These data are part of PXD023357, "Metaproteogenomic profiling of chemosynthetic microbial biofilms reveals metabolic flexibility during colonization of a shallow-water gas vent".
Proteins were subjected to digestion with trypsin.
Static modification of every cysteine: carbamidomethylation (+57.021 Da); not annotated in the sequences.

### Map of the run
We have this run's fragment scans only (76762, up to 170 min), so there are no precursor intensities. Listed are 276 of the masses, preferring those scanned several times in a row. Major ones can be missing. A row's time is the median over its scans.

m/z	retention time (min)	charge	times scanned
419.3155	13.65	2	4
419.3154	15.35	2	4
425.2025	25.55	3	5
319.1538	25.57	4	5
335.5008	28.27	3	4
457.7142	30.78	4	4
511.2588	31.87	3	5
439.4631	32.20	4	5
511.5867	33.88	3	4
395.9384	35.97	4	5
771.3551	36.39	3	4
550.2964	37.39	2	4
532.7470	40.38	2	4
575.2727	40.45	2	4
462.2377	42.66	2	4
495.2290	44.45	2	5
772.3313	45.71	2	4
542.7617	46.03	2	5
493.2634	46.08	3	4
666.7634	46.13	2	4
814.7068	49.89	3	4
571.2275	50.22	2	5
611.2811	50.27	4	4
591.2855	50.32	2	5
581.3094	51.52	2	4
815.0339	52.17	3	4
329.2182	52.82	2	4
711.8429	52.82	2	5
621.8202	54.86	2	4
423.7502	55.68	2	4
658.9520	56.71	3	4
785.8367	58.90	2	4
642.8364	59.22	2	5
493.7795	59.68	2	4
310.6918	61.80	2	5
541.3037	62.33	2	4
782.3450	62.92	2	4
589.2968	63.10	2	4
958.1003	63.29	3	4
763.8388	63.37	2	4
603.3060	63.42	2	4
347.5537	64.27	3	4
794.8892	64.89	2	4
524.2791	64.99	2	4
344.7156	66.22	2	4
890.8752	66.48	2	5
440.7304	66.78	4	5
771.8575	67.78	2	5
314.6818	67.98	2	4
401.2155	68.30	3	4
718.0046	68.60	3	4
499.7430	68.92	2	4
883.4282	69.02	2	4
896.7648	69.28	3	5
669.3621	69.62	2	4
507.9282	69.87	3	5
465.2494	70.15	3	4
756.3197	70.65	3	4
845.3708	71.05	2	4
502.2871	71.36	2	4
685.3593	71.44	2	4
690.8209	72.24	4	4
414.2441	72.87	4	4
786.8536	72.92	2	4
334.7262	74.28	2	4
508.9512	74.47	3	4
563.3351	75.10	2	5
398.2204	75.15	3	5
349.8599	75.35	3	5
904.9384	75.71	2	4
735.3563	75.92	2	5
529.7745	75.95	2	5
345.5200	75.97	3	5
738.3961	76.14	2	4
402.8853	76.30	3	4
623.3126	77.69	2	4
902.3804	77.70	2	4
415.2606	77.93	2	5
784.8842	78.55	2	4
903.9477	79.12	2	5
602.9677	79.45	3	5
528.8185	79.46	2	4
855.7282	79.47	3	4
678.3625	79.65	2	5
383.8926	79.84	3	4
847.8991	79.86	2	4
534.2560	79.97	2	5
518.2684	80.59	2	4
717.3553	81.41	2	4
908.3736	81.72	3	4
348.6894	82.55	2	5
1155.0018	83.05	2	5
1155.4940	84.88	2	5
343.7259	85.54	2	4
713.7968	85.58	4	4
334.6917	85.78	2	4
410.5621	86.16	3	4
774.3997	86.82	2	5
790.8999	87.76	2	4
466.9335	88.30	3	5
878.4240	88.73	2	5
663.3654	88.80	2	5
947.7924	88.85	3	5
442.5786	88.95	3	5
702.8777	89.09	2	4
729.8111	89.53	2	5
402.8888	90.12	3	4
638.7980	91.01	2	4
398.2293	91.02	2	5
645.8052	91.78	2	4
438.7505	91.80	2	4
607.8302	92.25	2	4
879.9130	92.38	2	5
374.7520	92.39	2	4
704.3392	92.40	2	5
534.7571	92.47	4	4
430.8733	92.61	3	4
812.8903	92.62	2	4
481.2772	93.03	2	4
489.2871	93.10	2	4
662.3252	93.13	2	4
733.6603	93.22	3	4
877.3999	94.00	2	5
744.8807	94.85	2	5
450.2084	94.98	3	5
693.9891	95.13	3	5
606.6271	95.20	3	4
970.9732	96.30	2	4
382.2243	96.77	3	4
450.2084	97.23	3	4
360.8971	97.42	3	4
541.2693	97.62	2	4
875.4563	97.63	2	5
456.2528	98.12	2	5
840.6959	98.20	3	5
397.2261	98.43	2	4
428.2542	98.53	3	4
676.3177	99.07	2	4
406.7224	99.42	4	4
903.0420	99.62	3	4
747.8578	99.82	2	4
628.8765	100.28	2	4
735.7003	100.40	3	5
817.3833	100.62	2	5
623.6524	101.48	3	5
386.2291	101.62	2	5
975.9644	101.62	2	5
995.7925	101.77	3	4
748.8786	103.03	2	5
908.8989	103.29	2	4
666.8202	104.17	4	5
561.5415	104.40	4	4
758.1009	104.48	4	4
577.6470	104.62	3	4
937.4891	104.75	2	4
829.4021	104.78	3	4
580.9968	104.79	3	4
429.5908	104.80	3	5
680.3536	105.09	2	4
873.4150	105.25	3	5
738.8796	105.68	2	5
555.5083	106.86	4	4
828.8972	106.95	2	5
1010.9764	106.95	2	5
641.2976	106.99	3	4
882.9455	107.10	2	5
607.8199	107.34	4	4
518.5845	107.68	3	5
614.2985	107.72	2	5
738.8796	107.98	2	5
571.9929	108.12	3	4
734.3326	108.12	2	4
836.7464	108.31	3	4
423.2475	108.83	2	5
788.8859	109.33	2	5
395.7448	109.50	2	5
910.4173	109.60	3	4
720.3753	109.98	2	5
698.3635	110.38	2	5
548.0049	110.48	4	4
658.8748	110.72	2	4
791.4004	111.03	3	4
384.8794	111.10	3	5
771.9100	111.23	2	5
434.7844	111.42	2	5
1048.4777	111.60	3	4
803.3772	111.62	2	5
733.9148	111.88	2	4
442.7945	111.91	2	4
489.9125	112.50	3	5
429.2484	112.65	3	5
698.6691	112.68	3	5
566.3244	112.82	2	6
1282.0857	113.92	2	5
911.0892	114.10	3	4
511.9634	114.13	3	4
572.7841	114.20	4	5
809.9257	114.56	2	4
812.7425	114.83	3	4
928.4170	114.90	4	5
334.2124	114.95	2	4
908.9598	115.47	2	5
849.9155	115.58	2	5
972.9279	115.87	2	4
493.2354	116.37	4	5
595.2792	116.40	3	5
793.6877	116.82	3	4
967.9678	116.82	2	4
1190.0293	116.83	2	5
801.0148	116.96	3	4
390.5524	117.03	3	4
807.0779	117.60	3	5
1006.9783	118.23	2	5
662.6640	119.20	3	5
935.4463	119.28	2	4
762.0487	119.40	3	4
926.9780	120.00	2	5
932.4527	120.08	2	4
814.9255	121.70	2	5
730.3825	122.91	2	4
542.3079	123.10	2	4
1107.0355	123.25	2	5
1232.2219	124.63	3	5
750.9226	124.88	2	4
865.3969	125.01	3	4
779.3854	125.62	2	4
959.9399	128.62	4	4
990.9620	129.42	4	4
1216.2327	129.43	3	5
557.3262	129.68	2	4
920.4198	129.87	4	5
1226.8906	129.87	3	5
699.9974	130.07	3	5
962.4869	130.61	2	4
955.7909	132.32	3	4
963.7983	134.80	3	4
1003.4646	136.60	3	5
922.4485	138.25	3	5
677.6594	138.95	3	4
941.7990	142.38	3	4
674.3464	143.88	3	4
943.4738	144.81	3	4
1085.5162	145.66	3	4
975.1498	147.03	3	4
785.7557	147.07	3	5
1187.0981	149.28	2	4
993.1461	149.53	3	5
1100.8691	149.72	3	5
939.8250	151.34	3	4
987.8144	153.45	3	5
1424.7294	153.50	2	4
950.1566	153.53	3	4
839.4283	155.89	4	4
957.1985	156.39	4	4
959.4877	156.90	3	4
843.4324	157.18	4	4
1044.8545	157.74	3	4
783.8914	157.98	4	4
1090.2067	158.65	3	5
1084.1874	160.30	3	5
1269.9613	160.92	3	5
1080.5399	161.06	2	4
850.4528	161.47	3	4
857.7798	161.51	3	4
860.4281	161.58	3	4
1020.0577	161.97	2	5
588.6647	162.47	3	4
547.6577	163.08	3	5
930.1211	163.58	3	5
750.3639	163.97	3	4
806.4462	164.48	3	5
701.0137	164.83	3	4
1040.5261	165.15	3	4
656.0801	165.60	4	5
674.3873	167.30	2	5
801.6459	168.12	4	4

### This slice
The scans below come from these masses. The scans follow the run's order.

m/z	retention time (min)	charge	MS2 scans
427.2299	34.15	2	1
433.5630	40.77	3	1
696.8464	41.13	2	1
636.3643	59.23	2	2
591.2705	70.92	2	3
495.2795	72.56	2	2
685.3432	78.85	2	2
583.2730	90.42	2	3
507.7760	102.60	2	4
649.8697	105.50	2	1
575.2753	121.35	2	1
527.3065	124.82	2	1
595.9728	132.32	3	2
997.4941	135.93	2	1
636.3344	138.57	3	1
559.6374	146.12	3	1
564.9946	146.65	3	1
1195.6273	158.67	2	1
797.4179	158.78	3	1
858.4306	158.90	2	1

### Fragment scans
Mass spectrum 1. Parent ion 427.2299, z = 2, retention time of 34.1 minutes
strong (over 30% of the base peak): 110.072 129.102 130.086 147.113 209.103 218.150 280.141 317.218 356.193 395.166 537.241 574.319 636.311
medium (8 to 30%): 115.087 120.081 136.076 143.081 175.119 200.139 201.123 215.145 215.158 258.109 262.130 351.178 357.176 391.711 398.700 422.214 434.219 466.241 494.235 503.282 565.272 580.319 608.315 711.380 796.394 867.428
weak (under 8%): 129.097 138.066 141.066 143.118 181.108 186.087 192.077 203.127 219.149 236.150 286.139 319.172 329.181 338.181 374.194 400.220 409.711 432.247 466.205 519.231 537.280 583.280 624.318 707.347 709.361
Fragment ions:
immonium H	110.072
a2	115.087
y1-18	129.102
y1-17	130.086
b2	143.081
y1	147.113
int(AH-28)	181.108
y2-18	200.139
y2-17	201.123
int(AH)	209.103
y2	218.150
int(AAD)	258.109
b3-18	262.130
b3	280.141
int(ADV)	286.139
y3	317.218
b4	351.178
y7^2	356.193
int(AADV)	357.176
y8^2	391.711
int(HAAD)	395.166
b5	422.214
y4	432.247
y5	503.282
b6-18	519.231
b6	537.241
y6	574.319
a7	608.315
b7	636.311
b8	707.347
y7	711.380
Best candidate: AAHAADVAK
Probability correct: 0.99

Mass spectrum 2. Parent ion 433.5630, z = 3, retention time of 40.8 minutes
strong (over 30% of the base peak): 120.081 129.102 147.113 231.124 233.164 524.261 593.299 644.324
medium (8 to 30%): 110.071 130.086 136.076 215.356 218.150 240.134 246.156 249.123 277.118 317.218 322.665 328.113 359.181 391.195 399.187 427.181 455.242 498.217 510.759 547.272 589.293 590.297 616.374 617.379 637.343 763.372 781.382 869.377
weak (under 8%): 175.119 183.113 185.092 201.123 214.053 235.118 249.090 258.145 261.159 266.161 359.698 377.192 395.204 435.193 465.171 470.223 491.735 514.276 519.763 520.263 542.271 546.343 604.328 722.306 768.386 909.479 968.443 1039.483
Fragment ions:
immonium H	110.071
immonium F	120.081
y1-18	129.102
y1-17	130.086
y1	147.113
y2-17	201.123
y2	218.150
a2	233.164
int(HP)	235.118
int(EK-18)	240.134
int(FE-28)	249.123
int(EK)	258.145
b2	261.159
int(KH)	266.161
int(FE)	277.118
y3	317.218
y6^2	322.665
int(PDD)	328.113
int(EKH-18)	377.192
y7^2	391.195
int(EKH)	395.204
int(PDDV)	427.181
y8^2	455.242
int(HPDD)	465.171
b8^2	491.735
int(PDDVA)	498.217
y9-18^2	510.759
y9^2	519.763
y9^2 M+1	520.263
int(FEKH)	542.271
y5	547.272
y10^2	593.299
b5-18	637.343
y6	644.324
y7-18	763.372
y7	781.382
y8	909.479
Best candidate: IFEKHPDDVAK
Probability correct: 0.99

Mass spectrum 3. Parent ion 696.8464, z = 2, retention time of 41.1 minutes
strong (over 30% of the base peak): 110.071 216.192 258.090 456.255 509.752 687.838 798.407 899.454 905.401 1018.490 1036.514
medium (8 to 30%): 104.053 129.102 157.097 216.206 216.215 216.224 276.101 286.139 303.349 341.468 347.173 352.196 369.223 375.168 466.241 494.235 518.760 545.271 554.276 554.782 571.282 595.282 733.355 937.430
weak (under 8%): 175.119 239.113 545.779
Fragment ions:
immonium H	110.071
a2	129.102
b2	157.097
y1	175.119
int(HT)	239.113
b3	286.139
y3-17	352.196
y3	369.223
y4	456.255
a5	466.241
b5	494.235
y9-18^2	509.752
y9^2	518.760
y10-18^2	545.271
y10^2	554.276
y10^2 M+1	554.782
y5	571.282
b6	595.282
precursor-18^2	687.838
y7	798.407
y8	899.454
b9	937.430
y9	1036.514
Best candidate: GVEAHTQVDSPPR
Probability correct: 0.99

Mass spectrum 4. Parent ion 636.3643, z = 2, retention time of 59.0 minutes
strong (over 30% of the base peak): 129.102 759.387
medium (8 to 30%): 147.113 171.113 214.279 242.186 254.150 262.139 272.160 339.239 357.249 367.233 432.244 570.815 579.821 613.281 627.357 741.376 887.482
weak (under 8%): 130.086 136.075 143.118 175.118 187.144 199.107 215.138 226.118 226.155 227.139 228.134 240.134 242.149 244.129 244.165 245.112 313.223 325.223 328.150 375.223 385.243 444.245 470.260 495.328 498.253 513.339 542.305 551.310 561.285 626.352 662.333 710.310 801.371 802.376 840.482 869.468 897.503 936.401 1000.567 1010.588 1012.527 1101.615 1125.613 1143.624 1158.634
Fragment ions:
y1-18	129.102
y1-17	130.086
a2	143.118
y1	147.113
b2	171.113
int(TL-28)	187.144
int(PT)	199.107
int(TL)	215.138
int(KP)	226.155
int(LK)	242.186
y2-18	244.129
a3	244.165
y2-17	245.112
b3-18	254.150
y2	262.139
b3	272.160
int(PTQ(deam))	328.150
int(LKP)	339.239
a4	357.249
b4-18	367.233
y3	375.223
b4	385.243
y4	432.244
y8^2	444.245
b5-18	495.328
int(PTQ(deam)GL)	498.253
b5	513.339
y10-18^2	542.305
y10^2	551.310
y5	561.285
y11-18^2	570.815
y11^2	579.821
int(PTQ(deam)GLD)	613.281
precursor-18^2	627.357
y6	662.333
y7-18	741.376
y7	759.387
b8	840.482
y8-18	869.468
y8	887.482
b9	897.503
y9	1000.567
b10	1010.588
y10	1101.615
b11	1125.613
y11	1158.634
Best candidate: IGTLKPTQ(deam)GLDK
Probability correct: 0.99

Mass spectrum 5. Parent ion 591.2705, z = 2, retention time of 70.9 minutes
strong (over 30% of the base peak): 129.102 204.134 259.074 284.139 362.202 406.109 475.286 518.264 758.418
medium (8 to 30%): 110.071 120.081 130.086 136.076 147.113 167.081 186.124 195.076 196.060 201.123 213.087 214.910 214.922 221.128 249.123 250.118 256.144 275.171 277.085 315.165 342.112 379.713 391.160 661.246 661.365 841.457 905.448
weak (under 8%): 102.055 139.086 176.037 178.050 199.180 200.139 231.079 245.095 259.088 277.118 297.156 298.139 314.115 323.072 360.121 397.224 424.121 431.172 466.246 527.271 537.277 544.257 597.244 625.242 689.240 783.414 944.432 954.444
Fragment ions:
a1	102.055
y1-18	129.102
y1-17	130.086
y1	147.113
y2-18	186.124
int(IS)	201.123
y2	204.134
b2-64	213.087
int(M(ox)P)	245.095
int(PW-28)	256.144
b2-18	259.074
y3	275.171
b2	277.085
int(PW)	284.139
b3-64	360.121
y4	362.202
y7^2	379.713
int(PWI)	397.224
b3-18	406.109
b3	424.121
int(M(ox)PW)	431.172
y5	475.286
int(M(ox)PWI)	544.257
y6	661.365
b5-18	689.240
y7	758.418
y8-64	841.457
y8	905.448
Best candidate: EM(ox)M(ox)PWISAGK
Probability correct: 0.99

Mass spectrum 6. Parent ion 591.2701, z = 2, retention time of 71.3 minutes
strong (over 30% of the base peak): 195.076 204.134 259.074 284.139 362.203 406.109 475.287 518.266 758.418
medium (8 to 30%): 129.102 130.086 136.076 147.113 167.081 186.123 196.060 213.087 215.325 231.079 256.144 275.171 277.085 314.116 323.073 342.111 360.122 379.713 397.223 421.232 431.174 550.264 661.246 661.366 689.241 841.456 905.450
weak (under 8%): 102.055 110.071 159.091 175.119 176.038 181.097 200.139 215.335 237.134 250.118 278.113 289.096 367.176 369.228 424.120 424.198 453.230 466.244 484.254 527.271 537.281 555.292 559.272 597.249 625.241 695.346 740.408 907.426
Same precursor as scan 5 and at about the same time. Recurring here: that scan's y2, y3, y4, y5, y6, y7, y7^2 and y8.
Fragment ions:
a1	102.055
y1-18	129.102
y1-17	130.086
y1	147.113
immonium W	159.091
y2-18	186.123
y2	204.134
b2-64	213.087
int(PW-28)	256.144
b2-18	259.074
y3	275.171
b2	277.085
int(PW)	284.139
b3-64	360.122
y4	362.203
y7^2	379.713
int(PWI)	397.223
b3-18	406.109
y8-64^2	421.232
b3	424.120
int(M(ox)PW)	431.174
y8^2	453.230
y5	475.287
int(PWIS)	484.254
int(PWISA)	555.292
precursor-64^2	559.272
y6	661.366
b5-18	689.241
y7-18	740.408
y7	758.418
y8-64	841.456
y8	905.450
Best candidate: EM(ox)M(ox)PWISAGK
Probability correct: 0.99

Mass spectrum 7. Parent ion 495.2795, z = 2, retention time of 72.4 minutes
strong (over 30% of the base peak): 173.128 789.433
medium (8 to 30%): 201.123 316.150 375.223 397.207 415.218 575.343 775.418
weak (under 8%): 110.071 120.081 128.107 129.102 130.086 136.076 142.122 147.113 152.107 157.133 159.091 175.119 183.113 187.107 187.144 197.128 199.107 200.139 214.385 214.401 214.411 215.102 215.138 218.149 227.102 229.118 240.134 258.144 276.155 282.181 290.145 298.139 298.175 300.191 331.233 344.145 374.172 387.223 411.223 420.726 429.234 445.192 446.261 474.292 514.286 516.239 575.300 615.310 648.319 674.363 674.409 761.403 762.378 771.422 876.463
Fragment ions:
y1-18	129.102
y1-17	130.086
y1	147.113
a2	173.128
b2-18	183.113
int(DV-28)	187.107
b2	201.123
int(DV)	215.102
int(ID)	229.118
y2-18	258.144
y2	276.155
int(VTV-18)	282.181
b3-18	298.139
int(VTV)	300.191
b3	316.150
y3	375.223
a4	387.223
b4-18	397.207
b4	415.218
int(IDVT)	429.234
y4	474.292
y5	575.343
y6	674.409
y7-18	771.422
y7	789.433
Best candidate: SIDVTVVEK
Probability correct: 0.98

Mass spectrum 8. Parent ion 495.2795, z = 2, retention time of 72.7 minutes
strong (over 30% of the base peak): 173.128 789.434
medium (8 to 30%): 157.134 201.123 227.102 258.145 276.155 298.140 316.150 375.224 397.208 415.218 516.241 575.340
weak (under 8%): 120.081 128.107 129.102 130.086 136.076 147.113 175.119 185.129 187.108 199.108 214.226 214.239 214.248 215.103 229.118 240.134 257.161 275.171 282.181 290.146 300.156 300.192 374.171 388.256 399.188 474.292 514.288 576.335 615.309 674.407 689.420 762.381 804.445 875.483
Same precursor as scan 7 and at about the same time. Shared peaks include scan 7's b4, y1, y2, y3, y4, y5, y6 and y7.
Fragment ions:
y1-18	129.102
y1-17	130.086
y1	147.113
a2	173.128
int(DV-28)	187.108
b2	201.123
int(DV)	215.103
int(ID)	229.118
y2-18	258.145
y2	276.155
int(VTV-18)	282.181
b3-18	298.140
int(VTV)	300.192
b3	316.150
y3	375.224
b4-18	397.208
b4	415.218
y4	474.292
y5	575.340
y6	674.407
y7	789.434
Best candidate: SIDVTVVEK
Probability correct: 0.99

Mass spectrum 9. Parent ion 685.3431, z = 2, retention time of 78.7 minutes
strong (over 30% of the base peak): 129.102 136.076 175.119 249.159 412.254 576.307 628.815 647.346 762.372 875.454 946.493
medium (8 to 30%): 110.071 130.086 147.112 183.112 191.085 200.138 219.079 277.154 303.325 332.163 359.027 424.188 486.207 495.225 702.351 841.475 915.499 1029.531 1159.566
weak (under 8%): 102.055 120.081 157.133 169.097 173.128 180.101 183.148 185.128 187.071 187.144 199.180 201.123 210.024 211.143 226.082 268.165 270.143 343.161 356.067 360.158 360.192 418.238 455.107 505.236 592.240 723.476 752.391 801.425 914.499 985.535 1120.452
Fragment ions:
immonium Y	136.076
int(AI-28)	157.133
y1	175.119
int(AI)	185.128
int(DA)	187.071
int(M(ox)A-28)	191.085
int(M(ox)A)	219.079
a2	249.159
b2	277.154
int(LM(ox)A)	332.163
b3-64	360.192
y4	418.238
b3	424.188
b4	495.225
y6	576.307
y7	647.346
y8	762.372
y9	875.454
y10	946.493
y11-64	1029.531
Best candidate: YLM(ox)AIDAGTGSVR
Probability correct: 0.99

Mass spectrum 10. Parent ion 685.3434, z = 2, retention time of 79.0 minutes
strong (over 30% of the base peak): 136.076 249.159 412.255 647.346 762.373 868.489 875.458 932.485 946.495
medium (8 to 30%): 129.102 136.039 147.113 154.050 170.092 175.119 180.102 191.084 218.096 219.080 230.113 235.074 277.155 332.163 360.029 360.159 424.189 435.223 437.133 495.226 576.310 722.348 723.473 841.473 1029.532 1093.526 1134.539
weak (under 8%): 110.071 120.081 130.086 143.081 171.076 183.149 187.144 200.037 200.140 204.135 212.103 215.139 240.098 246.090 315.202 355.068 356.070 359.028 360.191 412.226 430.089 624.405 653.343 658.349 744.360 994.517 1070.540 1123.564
Same precursor as scan 9 and at about the same time. Shared peaks include that scan's b3, b4, y1, y6, y7, y8, y9 and y10.
Fragment ions:
immonium Y	136.076
y1	175.119
int(M(ox)A-28)	191.084
int(AGT-18)	212.103
int(M(ox)A)	219.080
int(AGT)	230.113
a2	249.159
b2	277.155
int(LM(ox)A)	332.163
b3-64	360.191
b3	424.189
b4	495.226
y6	576.310
y7	647.346
precursor-64^2	653.343
y8-18	744.360
y8	762.373
y9	875.458
y10	946.495
y11-64	1029.532
y11	1093.526
Best candidate: YLM(ox)AIDAGTGSVR
Probability correct: 0.99
Looks chimeric with: SM(ox)SDPIADM(ox)LTR, charge 2, m/z 684.81; its peaks: b2 235.074, b4 437.133, y6 722.348, y8 932.485, y10 1134.539

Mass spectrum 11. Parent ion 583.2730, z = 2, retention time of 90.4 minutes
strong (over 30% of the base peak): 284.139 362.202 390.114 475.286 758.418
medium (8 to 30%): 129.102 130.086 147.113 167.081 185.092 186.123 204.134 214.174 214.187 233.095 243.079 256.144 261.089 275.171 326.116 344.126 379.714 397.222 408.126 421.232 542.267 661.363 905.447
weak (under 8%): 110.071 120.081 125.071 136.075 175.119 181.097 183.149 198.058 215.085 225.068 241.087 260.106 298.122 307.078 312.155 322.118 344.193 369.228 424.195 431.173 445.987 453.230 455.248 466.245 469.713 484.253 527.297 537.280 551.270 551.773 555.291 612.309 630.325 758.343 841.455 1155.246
Compared with scan 6, the neutral mass is about 15.99 Da lighter. Shared peaks include scan 6's y3, y4, y5, y6, y7, y7^2, y8 and y8^2. Shifted by that mass: scan 6's b2 to 261.089, b3 to 408.126.
Fragment ions:
y1-18	129.102
y1-17	130.086
y1	147.113
y2-18	186.123
y2	204.134
a2	233.095
b2-18	243.079
int(PW-28)	256.144
b2	261.089
y3	275.171
int(PW)	284.139
b3-64	344.126
y4-18	344.193
y4	362.202
y7^2	379.714
b3-18	390.114
int(PWI)	397.222
b3	408.126
y8-64^2	421.232
int(M(ox)PW)	431.173
y8^2	453.230
y5	475.286
int(PWIS)	484.253
precursor-64^2	551.270
precursor-64^2 M+1	551.773
int(PWISA)	555.291
int(PWISAG)	612.309
y6	661.363
y7	758.418
y8-64	841.455
y8	905.447
Best candidate: EMM(ox)PWISAGK
Probability correct: 0.99

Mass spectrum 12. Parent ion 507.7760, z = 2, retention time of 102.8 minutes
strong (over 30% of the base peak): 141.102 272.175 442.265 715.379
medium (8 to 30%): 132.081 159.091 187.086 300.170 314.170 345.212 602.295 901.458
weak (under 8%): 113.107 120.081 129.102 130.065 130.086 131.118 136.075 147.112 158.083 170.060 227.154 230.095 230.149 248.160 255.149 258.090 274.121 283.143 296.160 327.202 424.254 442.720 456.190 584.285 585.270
Fragment ions:
y1-18	129.102
y1-17	130.086
y1	147.112
immonium W	159.091
int(CP-28)	230.095
y2-18	230.149
y2	248.160
int(CP)	258.090
a2	272.175
int(IC)	274.121
int(PPT)	296.160
b2	300.170
y3-18	327.202
y3	345.212
y4-18	424.254
y4	442.265
y7-17^2	442.720
int(CPPT)	456.190
y5-18	584.285
y5-17	585.270
y5	602.295
y6	715.379
y7	901.458
Best candidate: LWICPPTK
Probability correct: 0.99

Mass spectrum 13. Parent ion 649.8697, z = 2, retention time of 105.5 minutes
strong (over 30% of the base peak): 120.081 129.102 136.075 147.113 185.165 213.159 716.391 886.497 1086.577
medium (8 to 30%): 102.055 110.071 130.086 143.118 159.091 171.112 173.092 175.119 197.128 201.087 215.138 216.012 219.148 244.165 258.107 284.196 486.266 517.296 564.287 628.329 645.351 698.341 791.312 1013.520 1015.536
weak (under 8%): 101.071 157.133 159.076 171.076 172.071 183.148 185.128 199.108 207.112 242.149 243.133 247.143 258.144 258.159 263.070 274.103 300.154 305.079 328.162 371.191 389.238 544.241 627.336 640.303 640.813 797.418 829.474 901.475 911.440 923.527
Fragment ions:
immonium Q	101.071
immonium E	102.055
y1-18	129.102
y1-17	130.086
int(VA-28)	143.118
y1	147.113
int(IA-28)	157.133
int(VA)	171.112
int(AE-28)	173.092
int(IA)	185.128
a2	185.165
int(AE)	201.087
b2	213.159
int(LE-28)	215.138
int(QL)	242.149
int(LE)	243.133
int(AEG)	258.107
y2-18	258.144
b3	284.196
int(VAE)	300.154
int(AQQ)	328.162
int(QLE)	371.191
y3	389.238
y4	517.296
y5-17	628.329
y5	645.351
y6	716.391
y7	829.474
y8	886.497
y9	1015.536
y10	1086.577
Best candidate: LVAEGIAQQLEK
Probability correct: 0.99

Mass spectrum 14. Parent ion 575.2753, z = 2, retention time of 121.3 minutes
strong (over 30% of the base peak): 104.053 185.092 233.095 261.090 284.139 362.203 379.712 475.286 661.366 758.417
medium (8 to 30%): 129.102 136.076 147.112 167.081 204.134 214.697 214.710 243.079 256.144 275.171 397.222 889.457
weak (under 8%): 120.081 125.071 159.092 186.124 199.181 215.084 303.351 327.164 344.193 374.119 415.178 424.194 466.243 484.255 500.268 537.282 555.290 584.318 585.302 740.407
Compared with scan 11, this peptide measures about 16.00 Da lighter. The peaks in common include scan 11's y1, y2, y3, y4, y5, y6, y7 and y7^2. Moved by the same mass: that scan's y8 to 889.457.
Fragment ions:
immonium M	104.053
y1-18	129.102
y1	147.112
immonium W	159.092
y2-18	186.124
y2	204.134
a2	233.095
b2-18	243.079
int(PW-28)	256.144
b2	261.090
y3	275.171
int(PW)	284.139
y4-18	344.193
y4	362.203
b3-18	374.119
y7^2	379.712
int(PWI)	397.222
int(MPW)	415.178
y5	475.286
int(PWIS)	484.255
int(PWISA)	555.290
y6	661.366
y7-18	740.407
y7	758.417
y8	889.457
Best candidate: EMMPWISAGK
Probability correct: 0.99

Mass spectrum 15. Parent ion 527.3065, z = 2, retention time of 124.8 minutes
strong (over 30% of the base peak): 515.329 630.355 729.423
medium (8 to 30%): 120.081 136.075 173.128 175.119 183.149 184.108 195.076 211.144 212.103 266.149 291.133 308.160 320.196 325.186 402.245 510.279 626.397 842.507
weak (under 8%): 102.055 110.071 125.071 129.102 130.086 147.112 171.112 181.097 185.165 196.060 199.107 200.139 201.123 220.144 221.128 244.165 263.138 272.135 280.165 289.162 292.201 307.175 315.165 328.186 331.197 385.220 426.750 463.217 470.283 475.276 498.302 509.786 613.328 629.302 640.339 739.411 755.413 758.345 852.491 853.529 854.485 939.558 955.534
Fragment ions:
immonium E	102.055
y1	175.119
int(PI-28)	183.149
a2	184.108
b2-17	195.076
int(PI)	211.144
b2	212.103
y2-17	272.135
y2	289.162
b3-18	307.175
b3-17	308.160
b3	325.186
int(VEV)	328.186
y3-17	385.220
y3	402.245
y8^2	470.283
y5-17	613.328
y5	630.355
y6	729.423
y7	842.507
y8	939.558
Best candidate: NPIVEVLNR
Probability correct: 0.99

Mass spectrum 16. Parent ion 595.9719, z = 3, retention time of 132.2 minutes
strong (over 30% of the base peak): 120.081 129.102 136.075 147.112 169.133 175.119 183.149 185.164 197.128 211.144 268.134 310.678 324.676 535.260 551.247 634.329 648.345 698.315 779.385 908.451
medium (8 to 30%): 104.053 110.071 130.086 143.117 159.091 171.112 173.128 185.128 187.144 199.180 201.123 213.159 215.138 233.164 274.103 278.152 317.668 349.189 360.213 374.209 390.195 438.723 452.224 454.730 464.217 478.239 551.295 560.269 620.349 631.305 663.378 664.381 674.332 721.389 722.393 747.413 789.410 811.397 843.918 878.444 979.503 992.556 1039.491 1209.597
Fragment ions:
immonium M	104.053
immonium H	110.071
immonium F	120.081
y1-18	129.102
y1-17	130.086
int(GI-28)	143.117
y1	147.112
a2	169.133
int(GI)	171.112
int(PI-28)	183.149
b2	197.128
int(PI)	211.144
int(SDA)	274.103
y2	278.152
b7^2	317.668
y3	349.189
b8^2	374.209
y8^2	454.730
y4	464.217
int(PVGSH)	478.239
int(PVGSHG)	535.260
y5	551.247
int(PIFSD)	560.269
int(PIFSDA)	631.305
b7	634.329
y6	698.315
b8	747.413
y7	811.397
y16^2	843.918
b9	878.444
y8	908.451
y9	1039.491
y11	1209.597
Best candidate: VPVGSHGIMPIFSDAMK
Probability correct: 0.99

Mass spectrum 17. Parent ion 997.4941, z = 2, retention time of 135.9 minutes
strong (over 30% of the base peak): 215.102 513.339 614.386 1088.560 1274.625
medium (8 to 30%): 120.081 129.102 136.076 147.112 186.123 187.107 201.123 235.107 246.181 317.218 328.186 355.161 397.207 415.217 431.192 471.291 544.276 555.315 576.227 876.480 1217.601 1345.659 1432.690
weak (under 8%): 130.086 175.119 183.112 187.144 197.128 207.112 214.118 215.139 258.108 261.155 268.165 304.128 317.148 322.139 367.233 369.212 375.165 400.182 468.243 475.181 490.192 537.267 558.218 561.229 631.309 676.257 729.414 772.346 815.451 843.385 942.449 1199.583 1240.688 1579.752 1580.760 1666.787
Fragment ions:
immonium F	120.081
y1-18	129.102
y1-17	130.086
y1	147.112
int(IS-18)	183.112
a2	187.107
int(PV)	197.128
int(IS)	201.123
int(SF-28)	207.112
b2	215.102
int(SF)	235.107
y2	246.181
int(AGE)	258.108
int(PVA)	268.165
int(SFS-18)	304.128
y3	317.218
int(SFS)	322.139
b3	328.186
int(AGEP)	355.161
int(PVAV)	367.233
int(TPVA)	369.212
b4-18	397.207
b4	415.217
int(PDFD)	475.181
y5	513.339
b5-18	544.276
int(PDFDT)	576.227
y6	614.386
b6-18	631.309
y7	729.414
y8	876.480
y10	1088.560
y11-18	1199.583
y11	1217.601
y12	1274.625
y13	1345.659
y14	1432.690
y15	1579.752
y15 M+1	1580.760
y16	1666.787
Best candidate: DVISFSAGEPDFDTPVAVK
Probability correct: 0.99

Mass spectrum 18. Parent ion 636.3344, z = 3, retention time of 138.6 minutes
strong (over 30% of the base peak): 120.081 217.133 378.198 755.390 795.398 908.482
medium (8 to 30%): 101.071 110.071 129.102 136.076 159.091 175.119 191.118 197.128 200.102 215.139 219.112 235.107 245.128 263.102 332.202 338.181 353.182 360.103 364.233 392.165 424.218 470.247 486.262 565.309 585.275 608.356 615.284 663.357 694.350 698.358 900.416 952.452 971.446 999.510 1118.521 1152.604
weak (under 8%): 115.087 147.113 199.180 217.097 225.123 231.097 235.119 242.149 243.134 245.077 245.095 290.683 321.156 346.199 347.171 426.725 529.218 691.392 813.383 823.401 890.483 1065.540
Fragment ions:
immonium H	110.071
immonium F	120.081
immonium Y	136.076
y1	175.119
int(IT-18)	197.128
a2	199.180
int(IT)	215.139
int(PF-28)	217.133
int(TE)	231.097
int(HP)	235.119
int(M(ox)P)	245.095
int(PF)	245.128
y2-17	321.156
y2	338.181
b3	364.233
b6^2	378.198
int(PFM(ox))	392.165
b7^2	426.725
int(HPFM(ox))	529.218
y4	565.309
b5	608.356
b6-64	691.392
y5	694.350
b6	755.390
y6	795.398
y7	908.482
b8	999.510
y9	1152.604
Best candidate: LLHPFM(ox)PFITENLYR
Probability correct: 0.99
Looks chimeric with: ELQAFAQFASDLDAHSR, charge 3, m/z 635.97; its peaks: b2 243.134, y4 470.247, y5 585.275, y6 698.358, y7 813.383, y8 900.416, y9 971.446, y10 1118.521

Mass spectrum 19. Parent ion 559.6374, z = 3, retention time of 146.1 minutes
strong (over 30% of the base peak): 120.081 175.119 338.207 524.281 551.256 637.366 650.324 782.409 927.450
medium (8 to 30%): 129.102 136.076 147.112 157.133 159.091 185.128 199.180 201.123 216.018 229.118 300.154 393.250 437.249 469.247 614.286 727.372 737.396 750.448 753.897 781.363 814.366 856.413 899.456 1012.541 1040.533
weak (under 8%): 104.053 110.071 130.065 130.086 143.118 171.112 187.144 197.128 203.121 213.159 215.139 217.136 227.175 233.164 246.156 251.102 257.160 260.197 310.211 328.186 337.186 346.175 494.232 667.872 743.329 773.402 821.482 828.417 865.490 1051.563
Fragment ions:
immonium Y	136.076
a2	143.118
int(AI-28)	157.133
b2	171.112
y1	175.119
int(AI)	185.128
int(II-28)	199.180
int(IS)	201.123
int(II)	227.175
int(LD)	229.118
int(SY)	251.102
y2-17	257.160
y3	437.249
y4	524.281
y5	637.366
y11^2	667.872
b7	727.372
y6	750.448
y13^2	753.897
y14-18^2	773.402
y14^2	782.409
y7	821.482
a8	828.417
b8	856.413
a9	899.456
b9	927.450
a10	1012.541
b10	1040.533
Best candidate: IGGDRLDEAIISYVR
Probability correct: 0.99

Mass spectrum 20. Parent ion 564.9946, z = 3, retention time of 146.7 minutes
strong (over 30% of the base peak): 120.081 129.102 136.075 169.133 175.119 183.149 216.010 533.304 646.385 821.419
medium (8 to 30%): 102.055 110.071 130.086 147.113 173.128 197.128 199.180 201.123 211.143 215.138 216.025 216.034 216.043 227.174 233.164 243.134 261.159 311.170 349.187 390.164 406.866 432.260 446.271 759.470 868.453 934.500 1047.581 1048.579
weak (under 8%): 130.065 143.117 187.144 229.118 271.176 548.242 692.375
Fragment ions:
immonium E	102.055
immonium F	120.081
immonium Y	136.075
int(VP-28)	169.133
int(IS-28)	173.128
y1	175.119
int(VP)	197.128
int(LI-28)	199.180
int(IS)	201.123
int(EL-28)	215.138
int(LI)	227.174
int(EL)	243.134
y2-17	271.176
int(PYE)	390.164
b4	432.260
y4	446.271
y5	533.304
y6	646.385
b6	692.375
y7	759.470
b7	821.419
b8	934.500
b9	1047.581
b9 M+1	1048.579
Best candidate: KFGVPYELIISSALR
Probability correct: 0.99

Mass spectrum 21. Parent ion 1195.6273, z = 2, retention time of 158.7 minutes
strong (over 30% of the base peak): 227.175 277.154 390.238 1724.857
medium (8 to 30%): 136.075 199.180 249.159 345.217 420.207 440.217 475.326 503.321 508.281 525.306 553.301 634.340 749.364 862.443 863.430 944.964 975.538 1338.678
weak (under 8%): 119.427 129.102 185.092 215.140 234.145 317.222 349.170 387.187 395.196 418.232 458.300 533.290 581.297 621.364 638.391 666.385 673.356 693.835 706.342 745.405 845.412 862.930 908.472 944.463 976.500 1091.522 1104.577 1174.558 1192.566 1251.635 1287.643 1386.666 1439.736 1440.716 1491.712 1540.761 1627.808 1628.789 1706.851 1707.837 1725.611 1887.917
Fragment ions:
y1-18	129.102
immonium Y	136.075
int(PS)	185.092
a2	199.180
int(TI)	215.140
b2	227.175
y2	234.145
int(LY-28)	249.159
int(LY)	277.154
y3	349.170
int(PSTT)	387.187
b3	390.238
y4	420.207
int(YLY)	440.217
a4	475.326
b4	503.321
y5	533.290
int(LYLY)	553.301
y6	634.340
a5	638.391
b5	666.385
y7	749.364
y8	862.443
y16^2	862.930
y16^2 M+1	863.430
y17^2	944.463
y17^2 M+1	944.964
y9	975.538
y10	1104.577
y11	1251.635
y12	1338.678
y13	1439.736
y14	1540.761
y15	1627.808
y16-18	1706.851
y16-17	1707.837
y16	1724.857
y17	1887.917
Best candidate: ILYLYPSTTSFELIDTIADSK
Probability correct: 0.99

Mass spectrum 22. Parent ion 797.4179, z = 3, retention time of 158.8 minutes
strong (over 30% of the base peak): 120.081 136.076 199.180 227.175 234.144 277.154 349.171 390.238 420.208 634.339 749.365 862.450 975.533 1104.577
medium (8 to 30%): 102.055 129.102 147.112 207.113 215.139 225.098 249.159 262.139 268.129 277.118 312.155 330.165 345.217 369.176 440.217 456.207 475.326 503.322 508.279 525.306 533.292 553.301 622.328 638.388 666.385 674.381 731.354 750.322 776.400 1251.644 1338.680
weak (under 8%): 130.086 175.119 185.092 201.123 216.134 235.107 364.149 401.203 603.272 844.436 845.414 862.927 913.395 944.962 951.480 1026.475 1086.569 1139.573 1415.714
The same neutral mass as scan 21, at another charge and at about the same time. The peaks in common include that scan's y6, y7, y8, y9, y10, y11, y12 and y16^2.
Fragment ions:
immonium E	102.055
immonium F	120.081
y1-18	129.102
y1-17	130.086
immonium Y	136.076
y1	147.112
int(PS)	185.092
a2	199.180
int(SF-28)	207.113
int(TI)	215.139
y2-18	216.134
b2	227.175
y2	234.144
int(SF)	235.107
int(LY-28)	249.159
int(FE)	277.118
int(LY)	277.154
int(IDT-18)	312.155
int(IDT)	330.165
y3	349.171
int(SFE)	364.149
b3	390.238
int(DTIA)	401.203
y4	420.208
int(YLY)	440.217
a4	475.326
b4	503.322
y5	533.292
int(LYLY)	553.301
y6	634.339
a5	638.388
b5	666.385
y7-18	731.354
y7	749.365
y8-18	844.436
y8	862.450
y16^2	862.927
y9	975.533
y10-18	1086.569
y10	1104.577
y11	1251.644
y12	1338.680
b12	1415.714
Best candidate: ILYLYPSTTSFELIDTIADSK
Probability correct: 0.99

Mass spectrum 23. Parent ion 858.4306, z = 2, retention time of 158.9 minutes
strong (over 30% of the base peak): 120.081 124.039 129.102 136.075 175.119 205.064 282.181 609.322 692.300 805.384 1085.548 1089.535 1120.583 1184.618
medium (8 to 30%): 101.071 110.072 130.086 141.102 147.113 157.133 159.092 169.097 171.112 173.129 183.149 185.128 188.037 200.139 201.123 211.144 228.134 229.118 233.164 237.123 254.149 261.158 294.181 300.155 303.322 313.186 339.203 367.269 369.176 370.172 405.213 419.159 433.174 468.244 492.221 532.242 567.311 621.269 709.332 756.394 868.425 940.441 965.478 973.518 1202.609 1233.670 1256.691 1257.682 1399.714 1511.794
Fragment ions:
immonium F	120.081
y1-18	129.102
y1-17	130.086
y1	147.113
b2	205.064
b3-64	254.149
y2	294.181
b4-64	369.176
y3-18	405.213
b4	433.174
b5-64	468.244
b5	532.242
b6-64	567.311
y5	609.322
y6	756.394
y9	1085.548
b10-18	1089.535
y10	1184.618
y13	1511.794
Best candidate: GM(ox)LDVVSELFSVEFK
Probability correct: 0.99

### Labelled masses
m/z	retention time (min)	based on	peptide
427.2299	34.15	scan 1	AAHAADVAK
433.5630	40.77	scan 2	IFEKHPDDVAK
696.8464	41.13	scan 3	GVEAHTQVDSPPR
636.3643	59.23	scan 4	IGTLKPTQ(deam)GLDK
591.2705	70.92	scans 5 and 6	EM(ox)M(ox)PWISAGK
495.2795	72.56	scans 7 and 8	SIDVTVVEK
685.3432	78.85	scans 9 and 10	YLM(ox)AIDAGTGSVR
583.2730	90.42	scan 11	EMM(ox)PWISAGK
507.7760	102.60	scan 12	LWICPPTK
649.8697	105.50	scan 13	LVAEGIAQQLEK
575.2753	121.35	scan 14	EMMPWISAGK
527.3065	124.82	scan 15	NPIVEVLNR
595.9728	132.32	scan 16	VPVGSHGIMPIFSDAMK
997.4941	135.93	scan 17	DVISFSAGEPDFDTPVAVK
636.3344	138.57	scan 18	LLHPFM(ox)PFITENLYR
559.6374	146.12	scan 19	IGGDRLDEAIISYVR
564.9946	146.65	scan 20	KFGVPYELIISSALR
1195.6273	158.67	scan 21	ILYLYPSTTSFELIDTIADSK
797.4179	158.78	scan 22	ILYLYPSTTSFELIDTIADSK
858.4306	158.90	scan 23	GM(ox)LDVVSELFSVEFK